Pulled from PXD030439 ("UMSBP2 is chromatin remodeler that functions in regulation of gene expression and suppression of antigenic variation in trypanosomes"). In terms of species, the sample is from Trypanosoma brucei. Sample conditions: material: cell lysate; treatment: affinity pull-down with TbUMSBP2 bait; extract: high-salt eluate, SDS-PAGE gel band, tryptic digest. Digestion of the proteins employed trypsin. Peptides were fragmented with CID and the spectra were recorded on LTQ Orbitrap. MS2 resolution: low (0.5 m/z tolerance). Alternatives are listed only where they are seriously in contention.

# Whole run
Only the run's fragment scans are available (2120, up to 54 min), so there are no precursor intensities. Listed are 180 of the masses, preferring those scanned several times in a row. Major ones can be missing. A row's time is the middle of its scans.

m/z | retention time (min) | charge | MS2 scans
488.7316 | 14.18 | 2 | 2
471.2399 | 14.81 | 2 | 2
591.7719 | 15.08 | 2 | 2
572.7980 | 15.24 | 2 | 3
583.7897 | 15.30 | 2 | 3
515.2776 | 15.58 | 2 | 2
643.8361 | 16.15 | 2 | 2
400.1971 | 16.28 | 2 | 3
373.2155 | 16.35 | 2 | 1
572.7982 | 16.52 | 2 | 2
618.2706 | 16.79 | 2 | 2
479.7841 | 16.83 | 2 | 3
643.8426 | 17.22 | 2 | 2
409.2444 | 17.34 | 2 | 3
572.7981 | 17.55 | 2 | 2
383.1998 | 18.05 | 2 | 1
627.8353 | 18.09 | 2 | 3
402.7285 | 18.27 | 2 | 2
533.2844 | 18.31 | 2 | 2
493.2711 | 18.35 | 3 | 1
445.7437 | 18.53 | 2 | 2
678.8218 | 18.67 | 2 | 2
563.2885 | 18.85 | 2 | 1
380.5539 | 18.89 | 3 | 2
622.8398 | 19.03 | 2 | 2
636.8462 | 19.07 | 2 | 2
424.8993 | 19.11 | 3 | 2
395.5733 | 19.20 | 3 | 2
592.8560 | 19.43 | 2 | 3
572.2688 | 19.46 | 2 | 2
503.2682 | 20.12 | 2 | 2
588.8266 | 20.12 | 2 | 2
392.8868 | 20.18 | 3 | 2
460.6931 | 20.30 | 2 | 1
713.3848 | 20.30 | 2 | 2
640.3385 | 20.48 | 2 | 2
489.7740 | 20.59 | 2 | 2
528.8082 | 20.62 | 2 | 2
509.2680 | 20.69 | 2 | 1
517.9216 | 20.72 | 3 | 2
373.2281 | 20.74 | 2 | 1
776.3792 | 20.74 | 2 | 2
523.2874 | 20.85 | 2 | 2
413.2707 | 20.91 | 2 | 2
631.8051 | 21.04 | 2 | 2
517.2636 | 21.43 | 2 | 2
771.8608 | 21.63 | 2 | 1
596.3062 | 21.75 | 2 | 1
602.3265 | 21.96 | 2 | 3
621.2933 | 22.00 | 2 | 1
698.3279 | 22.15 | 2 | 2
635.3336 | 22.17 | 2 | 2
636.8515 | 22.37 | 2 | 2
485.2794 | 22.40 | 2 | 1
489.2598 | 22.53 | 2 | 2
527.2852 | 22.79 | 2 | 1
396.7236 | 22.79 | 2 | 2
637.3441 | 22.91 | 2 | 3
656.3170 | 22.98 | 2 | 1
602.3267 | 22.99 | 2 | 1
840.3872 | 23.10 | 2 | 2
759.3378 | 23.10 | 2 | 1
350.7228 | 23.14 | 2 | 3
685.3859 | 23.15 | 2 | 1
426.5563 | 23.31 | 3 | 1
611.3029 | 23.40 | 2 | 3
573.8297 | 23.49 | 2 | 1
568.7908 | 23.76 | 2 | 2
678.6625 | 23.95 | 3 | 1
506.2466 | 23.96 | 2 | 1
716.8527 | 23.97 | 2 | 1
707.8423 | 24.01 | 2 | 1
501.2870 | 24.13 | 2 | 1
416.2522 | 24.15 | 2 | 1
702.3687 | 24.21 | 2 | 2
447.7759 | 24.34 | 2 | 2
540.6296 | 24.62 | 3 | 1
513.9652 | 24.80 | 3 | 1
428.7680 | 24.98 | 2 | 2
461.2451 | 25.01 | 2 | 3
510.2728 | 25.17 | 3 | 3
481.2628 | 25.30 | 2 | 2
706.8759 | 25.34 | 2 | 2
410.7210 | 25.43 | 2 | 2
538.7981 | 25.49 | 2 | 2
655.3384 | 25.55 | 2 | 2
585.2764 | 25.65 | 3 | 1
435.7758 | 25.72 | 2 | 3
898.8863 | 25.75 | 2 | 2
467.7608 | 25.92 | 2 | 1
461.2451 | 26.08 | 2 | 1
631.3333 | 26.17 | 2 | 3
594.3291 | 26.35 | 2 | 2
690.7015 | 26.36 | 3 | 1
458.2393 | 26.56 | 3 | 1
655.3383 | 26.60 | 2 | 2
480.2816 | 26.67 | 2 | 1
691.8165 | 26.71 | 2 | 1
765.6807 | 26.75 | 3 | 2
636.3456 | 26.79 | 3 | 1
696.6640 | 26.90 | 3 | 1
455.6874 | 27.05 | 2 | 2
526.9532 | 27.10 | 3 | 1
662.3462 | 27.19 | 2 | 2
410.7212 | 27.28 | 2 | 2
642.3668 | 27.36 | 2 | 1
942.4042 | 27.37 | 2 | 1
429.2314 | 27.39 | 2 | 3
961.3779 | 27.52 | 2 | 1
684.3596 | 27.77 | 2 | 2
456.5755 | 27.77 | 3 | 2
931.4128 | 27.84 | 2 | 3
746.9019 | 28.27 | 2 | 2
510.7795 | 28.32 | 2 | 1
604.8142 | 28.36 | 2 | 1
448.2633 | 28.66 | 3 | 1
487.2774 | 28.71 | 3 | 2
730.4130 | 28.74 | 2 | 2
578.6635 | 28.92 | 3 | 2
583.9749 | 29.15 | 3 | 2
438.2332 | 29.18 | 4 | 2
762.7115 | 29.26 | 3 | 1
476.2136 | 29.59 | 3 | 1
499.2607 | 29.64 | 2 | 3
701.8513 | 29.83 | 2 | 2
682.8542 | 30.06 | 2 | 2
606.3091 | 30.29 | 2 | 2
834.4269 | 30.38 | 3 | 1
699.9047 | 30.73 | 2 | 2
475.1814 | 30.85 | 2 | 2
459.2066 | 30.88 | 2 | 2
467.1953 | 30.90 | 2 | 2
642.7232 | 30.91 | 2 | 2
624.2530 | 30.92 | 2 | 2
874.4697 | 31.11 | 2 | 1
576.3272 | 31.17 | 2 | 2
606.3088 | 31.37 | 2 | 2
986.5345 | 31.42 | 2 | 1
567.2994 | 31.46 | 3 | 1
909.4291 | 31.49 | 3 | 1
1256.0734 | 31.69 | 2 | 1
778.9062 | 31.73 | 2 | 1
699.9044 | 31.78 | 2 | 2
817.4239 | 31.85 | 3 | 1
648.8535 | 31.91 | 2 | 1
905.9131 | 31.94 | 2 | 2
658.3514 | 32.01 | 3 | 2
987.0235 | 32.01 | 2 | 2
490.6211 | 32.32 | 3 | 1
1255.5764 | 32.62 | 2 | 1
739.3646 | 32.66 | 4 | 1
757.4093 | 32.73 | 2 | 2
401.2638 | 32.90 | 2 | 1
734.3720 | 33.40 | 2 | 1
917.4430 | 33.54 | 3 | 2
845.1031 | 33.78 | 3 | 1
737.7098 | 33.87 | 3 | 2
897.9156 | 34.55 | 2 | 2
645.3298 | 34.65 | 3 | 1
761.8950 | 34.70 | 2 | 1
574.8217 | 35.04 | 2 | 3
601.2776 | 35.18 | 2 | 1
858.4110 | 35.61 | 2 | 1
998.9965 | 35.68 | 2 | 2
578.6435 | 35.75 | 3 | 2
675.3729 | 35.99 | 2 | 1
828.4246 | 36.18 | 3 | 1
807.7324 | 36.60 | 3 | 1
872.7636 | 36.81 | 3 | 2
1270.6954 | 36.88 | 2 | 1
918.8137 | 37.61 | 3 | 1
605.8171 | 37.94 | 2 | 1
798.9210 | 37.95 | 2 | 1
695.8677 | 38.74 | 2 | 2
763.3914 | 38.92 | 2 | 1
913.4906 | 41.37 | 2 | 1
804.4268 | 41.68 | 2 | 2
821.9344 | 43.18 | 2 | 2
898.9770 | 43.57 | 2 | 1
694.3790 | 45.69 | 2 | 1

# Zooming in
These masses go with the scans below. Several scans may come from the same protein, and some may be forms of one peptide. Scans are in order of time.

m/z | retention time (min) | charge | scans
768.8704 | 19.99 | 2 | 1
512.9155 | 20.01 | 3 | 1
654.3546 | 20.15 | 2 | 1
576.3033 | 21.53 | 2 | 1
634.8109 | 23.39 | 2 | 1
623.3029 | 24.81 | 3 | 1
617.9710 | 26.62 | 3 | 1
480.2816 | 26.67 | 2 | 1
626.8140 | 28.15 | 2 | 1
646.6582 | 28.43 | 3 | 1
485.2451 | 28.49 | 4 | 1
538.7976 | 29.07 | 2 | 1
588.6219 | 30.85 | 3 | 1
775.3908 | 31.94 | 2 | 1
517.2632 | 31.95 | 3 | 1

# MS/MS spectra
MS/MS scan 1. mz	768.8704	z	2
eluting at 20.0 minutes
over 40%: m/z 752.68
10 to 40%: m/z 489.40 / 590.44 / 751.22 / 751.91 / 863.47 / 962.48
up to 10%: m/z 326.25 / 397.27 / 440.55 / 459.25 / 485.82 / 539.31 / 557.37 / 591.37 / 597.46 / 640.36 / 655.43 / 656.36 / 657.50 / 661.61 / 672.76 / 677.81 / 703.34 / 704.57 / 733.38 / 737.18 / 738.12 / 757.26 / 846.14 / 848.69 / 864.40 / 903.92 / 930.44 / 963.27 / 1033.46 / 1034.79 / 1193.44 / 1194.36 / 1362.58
Possible sequences:
1. AGSGAC[+57.0215]AVC[+57.0215]ITGKER	almost certain
Explained peaks: b(5)-18 (326.25); y(4) (489.40); b(7)-18 (557.37); y(5) (590.44); y(5) isotope (591.37); y(10)^2 (597.46); b(8)-18 (656.36); b(8)-18 isotope (657.50); y(12)^2 (661.61); y(6) (703.34); y(14)^2 (733.38); y(7) (863.47); y(7) isotope (864.40); y(8) (962.48); y(9) (1033.46); y(10) (1193.44); y(10) isotope (1194.36); b(14) (1362.58)

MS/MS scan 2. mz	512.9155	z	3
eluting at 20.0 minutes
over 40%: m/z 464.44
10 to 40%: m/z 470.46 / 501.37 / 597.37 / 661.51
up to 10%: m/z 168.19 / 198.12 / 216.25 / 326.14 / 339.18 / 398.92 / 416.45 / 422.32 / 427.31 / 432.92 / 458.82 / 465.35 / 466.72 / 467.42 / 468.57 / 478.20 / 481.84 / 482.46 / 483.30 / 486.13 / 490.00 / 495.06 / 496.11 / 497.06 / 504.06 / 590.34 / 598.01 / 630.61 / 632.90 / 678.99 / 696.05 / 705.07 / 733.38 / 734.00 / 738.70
Possible sequences:
1. AGSGAC[+57.0215]AVC[+57.0215]ITGKER	almost certain
Explained peaks: b(3)-18 (198.12); y(13)-18^3 (464.44); y(13)^3 (470.46); y(8)^2 (481.84); b(6) (504.06); y(10)^2 (597.37); y(11)^2 (632.90); y(12)^2 (661.51); y(13)^2 (705.07)

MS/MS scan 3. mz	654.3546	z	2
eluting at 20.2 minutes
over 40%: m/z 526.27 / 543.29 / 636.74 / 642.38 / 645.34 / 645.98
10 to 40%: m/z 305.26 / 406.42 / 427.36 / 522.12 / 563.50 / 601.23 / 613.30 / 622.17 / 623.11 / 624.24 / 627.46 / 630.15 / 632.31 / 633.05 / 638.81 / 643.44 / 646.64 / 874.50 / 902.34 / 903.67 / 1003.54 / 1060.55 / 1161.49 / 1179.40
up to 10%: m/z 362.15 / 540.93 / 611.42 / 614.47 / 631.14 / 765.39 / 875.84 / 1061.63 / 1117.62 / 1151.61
Possible sequences:
1. RAVSEVPYTGTK	almost certain
Explained peaks: y(3) (305.26); b(5)-17 (526.27); y(10)^2 (540.93); b(5) (543.29); b(6) (642.38); b(6) isotope (643.44); parent-18^2 (645.34); y(7) (765.39); a(8) (874.50); b(8) (902.34); b(9) (1003.54); b(10) (1060.55); b(10) isotope (1061.63); y(11) (1151.61); b(11) (1161.49)

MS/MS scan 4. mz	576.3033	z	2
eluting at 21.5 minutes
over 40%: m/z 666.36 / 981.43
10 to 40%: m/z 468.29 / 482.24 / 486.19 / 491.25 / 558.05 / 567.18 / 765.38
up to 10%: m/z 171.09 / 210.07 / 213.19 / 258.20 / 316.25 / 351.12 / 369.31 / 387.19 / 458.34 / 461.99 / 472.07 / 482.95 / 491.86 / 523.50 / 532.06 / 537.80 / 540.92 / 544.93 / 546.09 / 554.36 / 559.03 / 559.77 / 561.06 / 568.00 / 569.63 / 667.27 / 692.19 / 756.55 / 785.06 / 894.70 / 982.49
Against scan 3, the neutral mass is about 156.10 Da lighter. The peaks in common include scan 3's y(7) and y(10)^2. Moved by the same mass: scan 3's b(5) to 387.19 (b(4) here), b(6) to 486.19 (b(5) here).
Possible sequences:
1. AVSEVPYTGTK	almost certain
Explained peaks: b(2) (171.09); b(3) (258.20); b(4) (387.19); b(5)-18 (468.29); y(9)-18^2 (482.24); b(5) (486.19); y(9)^2 (491.25); y(10)^2 (540.92); parent-18^2 (567.18); y(6) (666.36); y(6) isotope (667.27); y(7) (765.38); y(9) (981.43); y(9) isotope (982.49)

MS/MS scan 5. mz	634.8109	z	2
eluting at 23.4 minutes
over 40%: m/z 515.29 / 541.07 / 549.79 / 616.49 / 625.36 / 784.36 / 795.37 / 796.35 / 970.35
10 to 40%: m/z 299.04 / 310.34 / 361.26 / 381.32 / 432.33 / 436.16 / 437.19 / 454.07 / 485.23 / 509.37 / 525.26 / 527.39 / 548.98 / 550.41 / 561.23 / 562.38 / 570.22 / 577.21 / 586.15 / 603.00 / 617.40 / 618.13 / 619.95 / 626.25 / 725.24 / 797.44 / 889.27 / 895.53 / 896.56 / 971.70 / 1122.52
Possible sequences:
1. VAQWM[+15.9949]QQAYK	almost certain
Explained peaks: b(3) (299.04); y(2) (310.34); y(3) (381.32); b(4) (485.23); y(4) (509.37); y(8)^2 (549.79); parent-18^2 (625.36); y(6) (784.36); y(7) (970.35); b(9) (1122.52)

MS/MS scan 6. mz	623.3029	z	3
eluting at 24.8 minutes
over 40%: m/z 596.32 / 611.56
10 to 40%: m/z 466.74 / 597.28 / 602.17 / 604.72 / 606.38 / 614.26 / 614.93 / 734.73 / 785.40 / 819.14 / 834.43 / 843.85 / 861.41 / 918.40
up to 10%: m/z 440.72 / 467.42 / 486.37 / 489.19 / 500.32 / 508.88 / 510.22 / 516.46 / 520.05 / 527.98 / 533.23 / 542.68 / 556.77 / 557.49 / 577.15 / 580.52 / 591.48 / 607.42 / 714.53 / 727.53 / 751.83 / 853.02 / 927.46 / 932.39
Possible sequences:
1. EAAEHEGIVM[+15.9949]AVEHTTK	almost certain
Explained peaks: y(8)^2 (466.74); y(4) (486.37); a(5) (510.22); y(9)^2 (516.46); b(10)-18^2 or y(14)^3 (533.23); y(15)^3 (556.77); y(16)^3 (580.52); y(6) (714.53); y(13)^2 (734.73); y(7) (785.40); y(15)^2 (834.43); b(9)-18 (918.40); y(8) (932.39)

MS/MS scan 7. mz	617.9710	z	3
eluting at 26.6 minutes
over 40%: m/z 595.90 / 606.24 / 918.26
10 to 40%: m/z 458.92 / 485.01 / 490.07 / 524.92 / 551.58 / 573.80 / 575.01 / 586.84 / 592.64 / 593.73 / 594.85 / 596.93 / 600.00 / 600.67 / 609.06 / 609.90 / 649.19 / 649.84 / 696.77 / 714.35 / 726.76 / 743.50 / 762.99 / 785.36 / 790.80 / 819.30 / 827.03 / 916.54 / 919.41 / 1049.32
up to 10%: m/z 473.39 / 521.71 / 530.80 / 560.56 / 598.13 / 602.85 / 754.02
Relative to scan 6, this peptide measures about 16.00 Da lighter. Recurring here: that scan's y(6) and y(7). Moved by the same mass, divided by the ion's charge: that scan's y(8) to 916.54, y(8)^2 to 458.92, y(13)^2 to 726.76, y(15)^3 to 551.58.
Possible sequences:
1. EAAEHEGIVMAVEHTTK	highly likely
Explained peaks: y(8)^2 (458.92); y(15)^3 (551.58); y(11)^2 (593.73); y(6) (714.35); y(13)^2 (726.76); b(14)-18^2 (743.50); y(7) (785.36); y(14)^2 (790.80); y(8) (916.54)

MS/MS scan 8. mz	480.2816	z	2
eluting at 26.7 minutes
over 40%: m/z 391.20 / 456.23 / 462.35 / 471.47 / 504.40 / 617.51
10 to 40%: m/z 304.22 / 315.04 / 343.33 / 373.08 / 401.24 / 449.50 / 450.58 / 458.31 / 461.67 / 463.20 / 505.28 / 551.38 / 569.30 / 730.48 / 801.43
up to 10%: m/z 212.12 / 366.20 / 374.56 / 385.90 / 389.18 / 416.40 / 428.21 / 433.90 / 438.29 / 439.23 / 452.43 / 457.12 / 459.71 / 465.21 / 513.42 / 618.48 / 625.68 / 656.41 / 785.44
Possible sequences:
1. GTAILLSER	almost certain
Explained peaks: b(3)-18 (212.12); y(2) (304.22); b(4) (343.33); y(3) (391.20); y(7)^2 (401.24); b(5)-18 (438.29); b(5) (456.23); b(5) isotope (457.12); parent-18^2 (471.47); y(4) (504.40); y(4) isotope (505.28); b(6)-18 (551.38); b(6) (569.30); y(5) (617.51); y(5) isotope (618.48); b(7) (656.41); y(6) (730.48); b(8) (785.44); y(7) (801.43)

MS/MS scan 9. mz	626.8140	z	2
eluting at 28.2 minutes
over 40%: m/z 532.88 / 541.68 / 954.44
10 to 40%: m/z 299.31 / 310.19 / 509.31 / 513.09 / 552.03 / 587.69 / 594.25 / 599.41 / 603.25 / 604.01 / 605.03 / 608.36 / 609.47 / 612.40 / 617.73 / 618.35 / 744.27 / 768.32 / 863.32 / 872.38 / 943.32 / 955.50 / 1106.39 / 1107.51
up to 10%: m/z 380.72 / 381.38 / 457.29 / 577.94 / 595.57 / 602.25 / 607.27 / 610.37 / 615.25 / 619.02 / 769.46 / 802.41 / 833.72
Relative to scan 5, this peptide measures about 15.99 Da lighter. Shared peaks include that scan's b(3), y(2), y(3) and y(4). Shifted by that mass, divided by the ion's charge: that scan's b(9) to 1106.39, y(6) to 768.32, y(7) to 954.44, y(8)^2 to 541.68.
Possible sequences:
1. VAQWMQQAYK	almost certain
Explained peaks: b(3) (299.31); y(2) (310.19); y(3) (381.38); a(4) (457.29); y(4) (509.31); y(8)^2 (541.68); parent-18^2 (617.73); b(6) (744.27); y(6) (768.32); y(6) isotope (769.46); b(7) (872.38); b(8) (943.32); y(7) (954.44); y(7) isotope (955.50); b(9) (1106.39); b(9) isotope (1107.51)

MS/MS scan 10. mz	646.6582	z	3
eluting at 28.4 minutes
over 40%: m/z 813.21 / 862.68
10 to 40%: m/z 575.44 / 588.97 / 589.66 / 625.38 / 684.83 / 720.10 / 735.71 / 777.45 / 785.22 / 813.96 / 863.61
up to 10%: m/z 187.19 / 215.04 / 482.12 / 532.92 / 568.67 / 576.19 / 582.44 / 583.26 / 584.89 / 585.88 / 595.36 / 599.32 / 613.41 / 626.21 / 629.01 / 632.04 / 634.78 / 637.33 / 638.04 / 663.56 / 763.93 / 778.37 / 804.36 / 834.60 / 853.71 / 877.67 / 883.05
Possible sequences:
1. TLVADLGAANHLSSEHM[+15.9949]R	almost certain
Explained peaks: a(2) (187.19); b(2) (215.04); y(16)^3 (575.44); b(12)^2 (588.97); b(6)-18 (595.36); y(10)^2 (599.32); b(6) (613.41); y(11)^2 (634.78); y(12)^2 (663.56); y(13)^2 (720.10); y(14)^2 (777.45); y(15)^2 (813.21); y(16)^2 (862.68)

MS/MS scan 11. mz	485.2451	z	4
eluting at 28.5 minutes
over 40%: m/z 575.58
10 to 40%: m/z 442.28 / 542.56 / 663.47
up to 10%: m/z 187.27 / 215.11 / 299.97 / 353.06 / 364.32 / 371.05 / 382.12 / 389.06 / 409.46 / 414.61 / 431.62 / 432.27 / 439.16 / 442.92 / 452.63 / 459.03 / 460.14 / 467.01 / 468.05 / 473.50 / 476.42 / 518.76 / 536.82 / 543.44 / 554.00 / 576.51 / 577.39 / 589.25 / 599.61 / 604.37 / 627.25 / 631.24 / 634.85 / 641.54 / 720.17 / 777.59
The same neutral mass as scan 10, at another charge and at about the same time. The peaks in common include scan 10's b(2), y(10)^2, y(11)^2, y(12)^2, y(13)^2, y(14)^2 and y(16)^3.
Possible sequences:
1. TLVADLGAANHLSSEHM[+15.9949]R	almost certain
Explained peaks: a(2) (187.27); b(2) (215.11); y(3)-17 (442.28); y(3) (459.03); y(15)^3 (542.56); y(16)^3 (575.58); y(10)^2 (599.61); y(11)^2 (634.85); y(12)^2 (663.47); y(13)^2 (720.17); y(14)^2 (777.59)

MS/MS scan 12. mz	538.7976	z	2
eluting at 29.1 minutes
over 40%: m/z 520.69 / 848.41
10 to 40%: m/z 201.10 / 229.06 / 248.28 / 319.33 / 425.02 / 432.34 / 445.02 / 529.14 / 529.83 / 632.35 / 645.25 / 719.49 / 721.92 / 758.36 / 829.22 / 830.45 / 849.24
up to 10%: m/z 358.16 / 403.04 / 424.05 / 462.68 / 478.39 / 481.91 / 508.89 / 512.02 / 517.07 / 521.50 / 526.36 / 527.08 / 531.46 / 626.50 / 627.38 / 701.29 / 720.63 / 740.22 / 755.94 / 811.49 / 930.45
Possible sequences:
1. DIESTVLATK	almost certain
Explained peaks: a(2) (201.10); b(2) (229.06); y(2) (248.28); y(3) (319.33); b(3) (358.16); y(8)^2 (425.02); y(4) (432.34); b(4) (445.02); parent-18^2 (529.83); y(5) (531.46); b(6)-18 (627.38); y(6) (632.35); b(6) (645.25); y(7)-18 (701.29); y(7) (719.49); y(7) isotope (720.63); b(7)-18 (740.22); b(7) (758.36); b(8)-18 (811.49); y(8)-18 (830.45); y(8) (848.41); y(8) isotope (849.24); b(9) (930.45)

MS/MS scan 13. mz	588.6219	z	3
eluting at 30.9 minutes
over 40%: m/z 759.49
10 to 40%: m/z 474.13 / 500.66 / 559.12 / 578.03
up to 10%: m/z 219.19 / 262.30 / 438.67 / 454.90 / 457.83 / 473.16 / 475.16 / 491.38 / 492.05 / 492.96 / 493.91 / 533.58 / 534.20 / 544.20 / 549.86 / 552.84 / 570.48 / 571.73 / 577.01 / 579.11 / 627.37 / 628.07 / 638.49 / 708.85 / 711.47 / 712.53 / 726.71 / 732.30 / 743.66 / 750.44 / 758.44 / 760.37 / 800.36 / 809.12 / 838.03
Possible sequences:
1. FVTYVGC[+57.0215]IADDRYGK	almost certain
Explained peaks: a(2) (219.19); y(13)-18^3 (500.66); y(10)^2 (578.03); y(11)^2 (627.37); y(5) (638.49); y(12)^2 (708.85); y(13)-18^2 (750.44); y(13)^2 (759.49)

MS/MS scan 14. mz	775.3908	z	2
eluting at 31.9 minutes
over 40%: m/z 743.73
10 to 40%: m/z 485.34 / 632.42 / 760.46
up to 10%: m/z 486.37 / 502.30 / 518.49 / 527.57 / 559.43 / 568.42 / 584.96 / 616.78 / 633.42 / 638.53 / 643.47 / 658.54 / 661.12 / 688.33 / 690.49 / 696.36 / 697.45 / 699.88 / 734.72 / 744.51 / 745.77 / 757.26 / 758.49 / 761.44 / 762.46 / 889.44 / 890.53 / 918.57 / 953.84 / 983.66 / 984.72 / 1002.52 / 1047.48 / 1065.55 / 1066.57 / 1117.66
Possible sequences:
1. GIFDDIEKM[+15.9949]PNVR	almost certain
Explained peaks: y(4) (485.34); y(4) isotope (486.37); y(9)^2 (559.43); y(5) (632.42); y(5) isotope (633.42); y(11)^2 (690.49); y(6) (760.46); y(6) isotope (761.44); y(7) (889.44); y(8) (1002.52); b(9) (1065.55); b(9) isotope (1066.57)

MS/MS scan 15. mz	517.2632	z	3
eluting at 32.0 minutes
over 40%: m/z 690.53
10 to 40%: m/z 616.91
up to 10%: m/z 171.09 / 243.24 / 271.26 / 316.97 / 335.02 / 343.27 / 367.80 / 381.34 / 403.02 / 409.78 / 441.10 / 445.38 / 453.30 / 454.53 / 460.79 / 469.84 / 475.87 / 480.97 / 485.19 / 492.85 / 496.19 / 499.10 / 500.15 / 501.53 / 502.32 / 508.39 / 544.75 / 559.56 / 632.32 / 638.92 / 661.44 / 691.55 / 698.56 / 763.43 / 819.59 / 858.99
Same neutral mass as scan 14, in a different charge state and at about the same time. Recurring here: scan 14's y(4), y(9)^2 and y(11)^2.
Possible sequences:
1. GIFDDIEKM[+15.9949]PNVR	almost certain
Explained peaks: y(7)^2 (445.38); y(11)^3 (460.79); y(4) (485.19); y(9)^2 (559.56); y(10)^2 (616.91); y(11)^2 (690.53)

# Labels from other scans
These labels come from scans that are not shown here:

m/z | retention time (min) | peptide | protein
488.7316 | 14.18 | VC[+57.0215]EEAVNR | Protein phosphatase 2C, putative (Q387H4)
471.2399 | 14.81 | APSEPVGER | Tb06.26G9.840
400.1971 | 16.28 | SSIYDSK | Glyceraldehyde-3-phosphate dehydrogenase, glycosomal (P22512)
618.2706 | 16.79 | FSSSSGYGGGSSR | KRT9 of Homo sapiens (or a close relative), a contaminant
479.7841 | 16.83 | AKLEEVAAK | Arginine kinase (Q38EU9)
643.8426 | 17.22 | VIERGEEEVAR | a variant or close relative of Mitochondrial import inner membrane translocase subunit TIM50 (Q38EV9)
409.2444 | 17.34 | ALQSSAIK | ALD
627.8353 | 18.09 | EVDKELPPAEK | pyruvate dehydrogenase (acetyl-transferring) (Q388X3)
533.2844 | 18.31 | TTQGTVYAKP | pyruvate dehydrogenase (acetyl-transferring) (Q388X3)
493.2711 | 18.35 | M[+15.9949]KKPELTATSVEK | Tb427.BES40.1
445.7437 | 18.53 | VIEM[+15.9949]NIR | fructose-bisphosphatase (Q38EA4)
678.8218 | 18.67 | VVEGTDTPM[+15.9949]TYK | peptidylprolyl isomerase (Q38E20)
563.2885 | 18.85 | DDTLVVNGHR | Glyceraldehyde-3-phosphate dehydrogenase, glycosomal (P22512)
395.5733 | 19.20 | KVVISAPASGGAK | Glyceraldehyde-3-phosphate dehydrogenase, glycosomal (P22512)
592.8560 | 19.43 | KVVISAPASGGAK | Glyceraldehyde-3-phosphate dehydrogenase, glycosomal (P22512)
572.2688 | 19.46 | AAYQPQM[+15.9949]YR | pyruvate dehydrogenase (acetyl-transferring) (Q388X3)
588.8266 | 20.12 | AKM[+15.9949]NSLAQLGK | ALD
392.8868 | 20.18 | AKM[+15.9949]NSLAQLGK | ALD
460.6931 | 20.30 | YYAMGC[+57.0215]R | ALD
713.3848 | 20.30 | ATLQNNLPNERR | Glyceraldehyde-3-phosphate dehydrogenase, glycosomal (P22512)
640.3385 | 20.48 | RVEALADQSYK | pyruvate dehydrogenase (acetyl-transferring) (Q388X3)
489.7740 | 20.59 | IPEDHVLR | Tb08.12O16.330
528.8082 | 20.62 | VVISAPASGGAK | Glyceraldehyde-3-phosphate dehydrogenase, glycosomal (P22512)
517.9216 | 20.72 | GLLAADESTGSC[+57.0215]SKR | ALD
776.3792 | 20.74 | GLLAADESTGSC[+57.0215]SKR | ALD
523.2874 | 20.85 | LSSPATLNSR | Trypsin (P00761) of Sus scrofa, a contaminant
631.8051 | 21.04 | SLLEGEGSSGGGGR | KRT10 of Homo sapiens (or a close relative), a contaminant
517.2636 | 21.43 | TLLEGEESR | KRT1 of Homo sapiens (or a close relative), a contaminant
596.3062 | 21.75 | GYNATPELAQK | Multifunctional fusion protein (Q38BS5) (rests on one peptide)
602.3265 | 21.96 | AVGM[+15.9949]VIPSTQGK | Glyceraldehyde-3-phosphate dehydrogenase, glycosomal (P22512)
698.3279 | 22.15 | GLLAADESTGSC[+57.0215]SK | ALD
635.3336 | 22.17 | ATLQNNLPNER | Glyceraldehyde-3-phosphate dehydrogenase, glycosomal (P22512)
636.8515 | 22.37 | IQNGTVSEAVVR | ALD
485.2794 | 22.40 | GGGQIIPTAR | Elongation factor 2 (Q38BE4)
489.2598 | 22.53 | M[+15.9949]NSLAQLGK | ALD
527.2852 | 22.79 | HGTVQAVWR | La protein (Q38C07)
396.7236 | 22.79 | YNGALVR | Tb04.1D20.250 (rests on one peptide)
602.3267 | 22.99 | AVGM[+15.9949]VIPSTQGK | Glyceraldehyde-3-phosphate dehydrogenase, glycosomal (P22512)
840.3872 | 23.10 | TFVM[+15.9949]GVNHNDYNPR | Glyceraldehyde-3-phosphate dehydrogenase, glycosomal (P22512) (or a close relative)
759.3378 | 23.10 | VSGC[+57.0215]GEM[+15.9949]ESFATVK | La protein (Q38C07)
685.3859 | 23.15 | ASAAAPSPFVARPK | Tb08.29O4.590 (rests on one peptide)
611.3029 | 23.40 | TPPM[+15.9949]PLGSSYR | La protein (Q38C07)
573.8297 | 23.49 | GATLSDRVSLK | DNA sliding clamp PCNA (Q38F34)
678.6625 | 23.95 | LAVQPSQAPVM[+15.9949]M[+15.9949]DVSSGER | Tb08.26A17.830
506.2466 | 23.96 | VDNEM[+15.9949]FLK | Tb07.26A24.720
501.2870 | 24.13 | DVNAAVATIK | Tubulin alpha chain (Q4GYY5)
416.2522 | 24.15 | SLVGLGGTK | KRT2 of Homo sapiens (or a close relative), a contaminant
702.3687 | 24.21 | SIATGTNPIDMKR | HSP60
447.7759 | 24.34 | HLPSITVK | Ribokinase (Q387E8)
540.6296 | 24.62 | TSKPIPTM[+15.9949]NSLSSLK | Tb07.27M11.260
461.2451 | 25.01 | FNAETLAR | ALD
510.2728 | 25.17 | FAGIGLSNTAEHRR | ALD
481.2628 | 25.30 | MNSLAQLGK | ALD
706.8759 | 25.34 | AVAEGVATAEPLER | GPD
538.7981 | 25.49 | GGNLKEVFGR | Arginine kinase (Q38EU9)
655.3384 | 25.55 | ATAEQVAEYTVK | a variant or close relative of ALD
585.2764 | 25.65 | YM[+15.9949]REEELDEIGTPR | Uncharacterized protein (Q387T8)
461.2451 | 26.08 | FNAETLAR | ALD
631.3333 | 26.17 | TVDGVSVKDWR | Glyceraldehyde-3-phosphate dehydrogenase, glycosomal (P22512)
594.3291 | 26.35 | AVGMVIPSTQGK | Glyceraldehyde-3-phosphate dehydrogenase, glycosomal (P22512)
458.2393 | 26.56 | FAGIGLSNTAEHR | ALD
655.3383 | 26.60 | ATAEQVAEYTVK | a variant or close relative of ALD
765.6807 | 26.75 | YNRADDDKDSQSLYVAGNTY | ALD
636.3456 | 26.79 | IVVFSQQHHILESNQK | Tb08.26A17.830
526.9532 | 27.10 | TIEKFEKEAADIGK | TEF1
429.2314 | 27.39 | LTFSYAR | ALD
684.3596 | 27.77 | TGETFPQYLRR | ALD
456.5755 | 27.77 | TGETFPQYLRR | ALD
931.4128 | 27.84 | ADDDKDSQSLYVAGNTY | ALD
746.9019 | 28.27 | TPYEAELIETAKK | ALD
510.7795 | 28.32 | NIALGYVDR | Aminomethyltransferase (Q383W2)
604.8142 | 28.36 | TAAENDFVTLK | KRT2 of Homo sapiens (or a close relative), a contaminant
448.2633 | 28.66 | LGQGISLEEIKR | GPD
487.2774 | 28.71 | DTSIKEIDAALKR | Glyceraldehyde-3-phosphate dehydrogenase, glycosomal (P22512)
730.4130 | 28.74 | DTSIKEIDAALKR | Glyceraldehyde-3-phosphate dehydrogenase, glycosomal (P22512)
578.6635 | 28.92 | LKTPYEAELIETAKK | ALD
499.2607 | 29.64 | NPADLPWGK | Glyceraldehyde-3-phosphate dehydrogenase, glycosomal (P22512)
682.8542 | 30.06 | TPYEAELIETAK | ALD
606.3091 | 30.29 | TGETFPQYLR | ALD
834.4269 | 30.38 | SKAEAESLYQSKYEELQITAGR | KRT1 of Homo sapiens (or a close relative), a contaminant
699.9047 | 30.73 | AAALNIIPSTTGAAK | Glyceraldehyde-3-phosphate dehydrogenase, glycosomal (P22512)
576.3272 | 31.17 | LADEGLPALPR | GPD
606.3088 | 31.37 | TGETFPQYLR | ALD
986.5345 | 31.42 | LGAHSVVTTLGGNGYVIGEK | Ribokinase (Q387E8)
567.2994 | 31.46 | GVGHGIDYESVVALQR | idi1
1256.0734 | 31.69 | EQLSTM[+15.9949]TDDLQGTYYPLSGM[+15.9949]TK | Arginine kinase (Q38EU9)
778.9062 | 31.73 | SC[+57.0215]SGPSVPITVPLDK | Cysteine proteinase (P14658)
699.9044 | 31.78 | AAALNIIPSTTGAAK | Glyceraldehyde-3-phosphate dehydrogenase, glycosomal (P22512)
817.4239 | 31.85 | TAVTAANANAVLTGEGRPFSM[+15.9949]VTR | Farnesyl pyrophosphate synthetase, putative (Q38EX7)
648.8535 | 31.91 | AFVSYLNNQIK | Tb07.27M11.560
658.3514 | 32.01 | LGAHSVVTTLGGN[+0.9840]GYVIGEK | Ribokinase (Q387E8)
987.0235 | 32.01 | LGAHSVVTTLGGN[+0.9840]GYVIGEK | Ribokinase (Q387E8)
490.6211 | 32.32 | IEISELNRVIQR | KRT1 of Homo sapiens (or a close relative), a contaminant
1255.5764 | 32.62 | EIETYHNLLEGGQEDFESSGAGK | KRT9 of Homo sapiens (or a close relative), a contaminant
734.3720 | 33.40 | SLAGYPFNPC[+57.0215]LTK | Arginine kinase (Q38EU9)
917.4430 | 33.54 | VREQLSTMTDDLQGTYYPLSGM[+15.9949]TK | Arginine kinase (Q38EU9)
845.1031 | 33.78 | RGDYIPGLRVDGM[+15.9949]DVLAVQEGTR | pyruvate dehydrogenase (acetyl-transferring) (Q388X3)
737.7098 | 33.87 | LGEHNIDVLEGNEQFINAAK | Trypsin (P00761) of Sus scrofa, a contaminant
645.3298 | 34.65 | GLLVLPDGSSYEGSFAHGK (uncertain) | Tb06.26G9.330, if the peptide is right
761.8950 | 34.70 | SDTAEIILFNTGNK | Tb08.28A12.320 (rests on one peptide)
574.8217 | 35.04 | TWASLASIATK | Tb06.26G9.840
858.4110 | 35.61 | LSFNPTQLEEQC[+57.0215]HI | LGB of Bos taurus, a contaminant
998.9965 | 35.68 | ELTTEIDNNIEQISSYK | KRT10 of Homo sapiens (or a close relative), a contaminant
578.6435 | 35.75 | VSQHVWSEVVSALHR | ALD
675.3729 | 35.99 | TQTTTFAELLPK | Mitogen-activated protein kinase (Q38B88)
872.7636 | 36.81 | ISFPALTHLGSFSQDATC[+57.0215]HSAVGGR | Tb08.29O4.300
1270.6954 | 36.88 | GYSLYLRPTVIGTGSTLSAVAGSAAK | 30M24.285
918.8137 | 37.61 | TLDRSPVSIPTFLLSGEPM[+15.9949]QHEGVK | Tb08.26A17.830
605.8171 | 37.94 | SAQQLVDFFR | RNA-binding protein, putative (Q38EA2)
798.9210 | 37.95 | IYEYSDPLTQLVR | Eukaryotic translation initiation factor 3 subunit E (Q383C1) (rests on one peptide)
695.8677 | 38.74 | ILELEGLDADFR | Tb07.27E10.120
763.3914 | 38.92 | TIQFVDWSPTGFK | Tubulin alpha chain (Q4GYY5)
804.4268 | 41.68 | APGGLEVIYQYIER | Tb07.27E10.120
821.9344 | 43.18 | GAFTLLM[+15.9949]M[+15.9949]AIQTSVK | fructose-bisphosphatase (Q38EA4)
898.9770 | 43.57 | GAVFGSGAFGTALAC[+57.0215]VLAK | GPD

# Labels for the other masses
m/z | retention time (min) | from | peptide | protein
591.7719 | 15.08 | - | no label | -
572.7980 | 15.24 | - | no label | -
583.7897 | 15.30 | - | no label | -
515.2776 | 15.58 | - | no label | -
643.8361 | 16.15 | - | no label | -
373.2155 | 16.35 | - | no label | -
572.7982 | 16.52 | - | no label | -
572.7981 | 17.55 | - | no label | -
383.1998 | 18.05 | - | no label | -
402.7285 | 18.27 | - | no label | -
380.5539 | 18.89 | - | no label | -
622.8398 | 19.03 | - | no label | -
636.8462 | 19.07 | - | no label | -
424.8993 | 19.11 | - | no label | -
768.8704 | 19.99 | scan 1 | AGSGAC[+57.0215]AVC[+57.0215]ITGKER | Tb06.4M18.780
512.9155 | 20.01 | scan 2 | AGSGAC[+57.0215]AVC[+57.0215]ITGKER | Tb06.4M18.780
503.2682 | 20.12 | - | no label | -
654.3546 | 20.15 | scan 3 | RAVSEVPYTGTK | Tb06.4M18.780
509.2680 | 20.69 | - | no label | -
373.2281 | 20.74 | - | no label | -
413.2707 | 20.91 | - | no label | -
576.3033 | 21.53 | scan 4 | AVSEVPYTGTK | Tb06.4M18.780
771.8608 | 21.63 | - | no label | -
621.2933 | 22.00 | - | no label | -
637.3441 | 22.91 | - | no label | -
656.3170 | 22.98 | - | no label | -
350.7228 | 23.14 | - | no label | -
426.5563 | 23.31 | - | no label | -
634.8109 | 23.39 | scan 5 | VAQWM[+15.9949]QQAYK | Tb06.4M18.780
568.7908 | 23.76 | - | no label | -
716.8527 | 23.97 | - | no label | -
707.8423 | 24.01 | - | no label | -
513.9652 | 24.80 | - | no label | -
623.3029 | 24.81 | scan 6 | EAAEHEGIVM[+15.9949]AVEHTTK | Tb06.4M18.780
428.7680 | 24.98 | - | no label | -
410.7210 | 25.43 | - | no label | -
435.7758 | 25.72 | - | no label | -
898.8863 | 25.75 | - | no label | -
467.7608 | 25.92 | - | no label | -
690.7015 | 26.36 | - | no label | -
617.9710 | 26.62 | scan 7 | EAAEHEGIVMAVEHTTK | Tb06.4M18.780
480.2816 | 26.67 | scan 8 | GTAILLSER | Tb06.4M18.780
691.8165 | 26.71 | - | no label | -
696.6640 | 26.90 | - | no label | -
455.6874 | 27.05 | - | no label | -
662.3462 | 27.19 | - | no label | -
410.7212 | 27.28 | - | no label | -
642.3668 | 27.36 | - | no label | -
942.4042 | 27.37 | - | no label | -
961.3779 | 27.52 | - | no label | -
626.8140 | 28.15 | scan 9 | VAQWMQQAYK | Tb06.4M18.780
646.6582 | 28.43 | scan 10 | TLVADLGAANHLSSEHM[+15.9949]R | Tb06.4M18.780
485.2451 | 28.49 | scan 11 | TLVADLGAANHLSSEHM[+15.9949]R | Tb06.4M18.780
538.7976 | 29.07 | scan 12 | DIESTVLATK | Tb06.4M18.780
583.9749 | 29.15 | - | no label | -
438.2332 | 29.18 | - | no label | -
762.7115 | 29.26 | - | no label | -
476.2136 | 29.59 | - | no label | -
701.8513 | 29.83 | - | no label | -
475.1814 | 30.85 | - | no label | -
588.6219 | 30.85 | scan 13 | FVTYVGC[+57.0215]IADDRYGK | Tb06.4M18.780
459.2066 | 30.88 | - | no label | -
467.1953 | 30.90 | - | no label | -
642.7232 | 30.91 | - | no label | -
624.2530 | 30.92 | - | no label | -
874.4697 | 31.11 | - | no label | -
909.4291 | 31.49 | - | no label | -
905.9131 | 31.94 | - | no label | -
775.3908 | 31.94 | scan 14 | GIFDDIEKM[+15.9949]PNVR | Tb06.4M18.780
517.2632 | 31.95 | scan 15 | GIFDDIEKM[+15.9949]PNVR | Tb06.4M18.780
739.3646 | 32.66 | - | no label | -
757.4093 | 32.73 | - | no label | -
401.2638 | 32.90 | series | probably a PEG-type polymer or detergent, in a series 44.026 Da apart in neutral mass | -
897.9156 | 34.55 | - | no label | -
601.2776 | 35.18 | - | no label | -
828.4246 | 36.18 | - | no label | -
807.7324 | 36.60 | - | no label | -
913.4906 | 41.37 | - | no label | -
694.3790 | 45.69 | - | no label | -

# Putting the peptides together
- Scans 1, 2, 3, 4, 5, 6, 7, 8, 9, 10, 11, 12, 13, 14 and 15: 10 peptides of Adenosine kinase (Tb06.4M18.780, Q584S0). These scans cover residues 35-43, 46-58, 71-80, 83-97, 101-150, 246-257 and 266-275 of its 345 residues.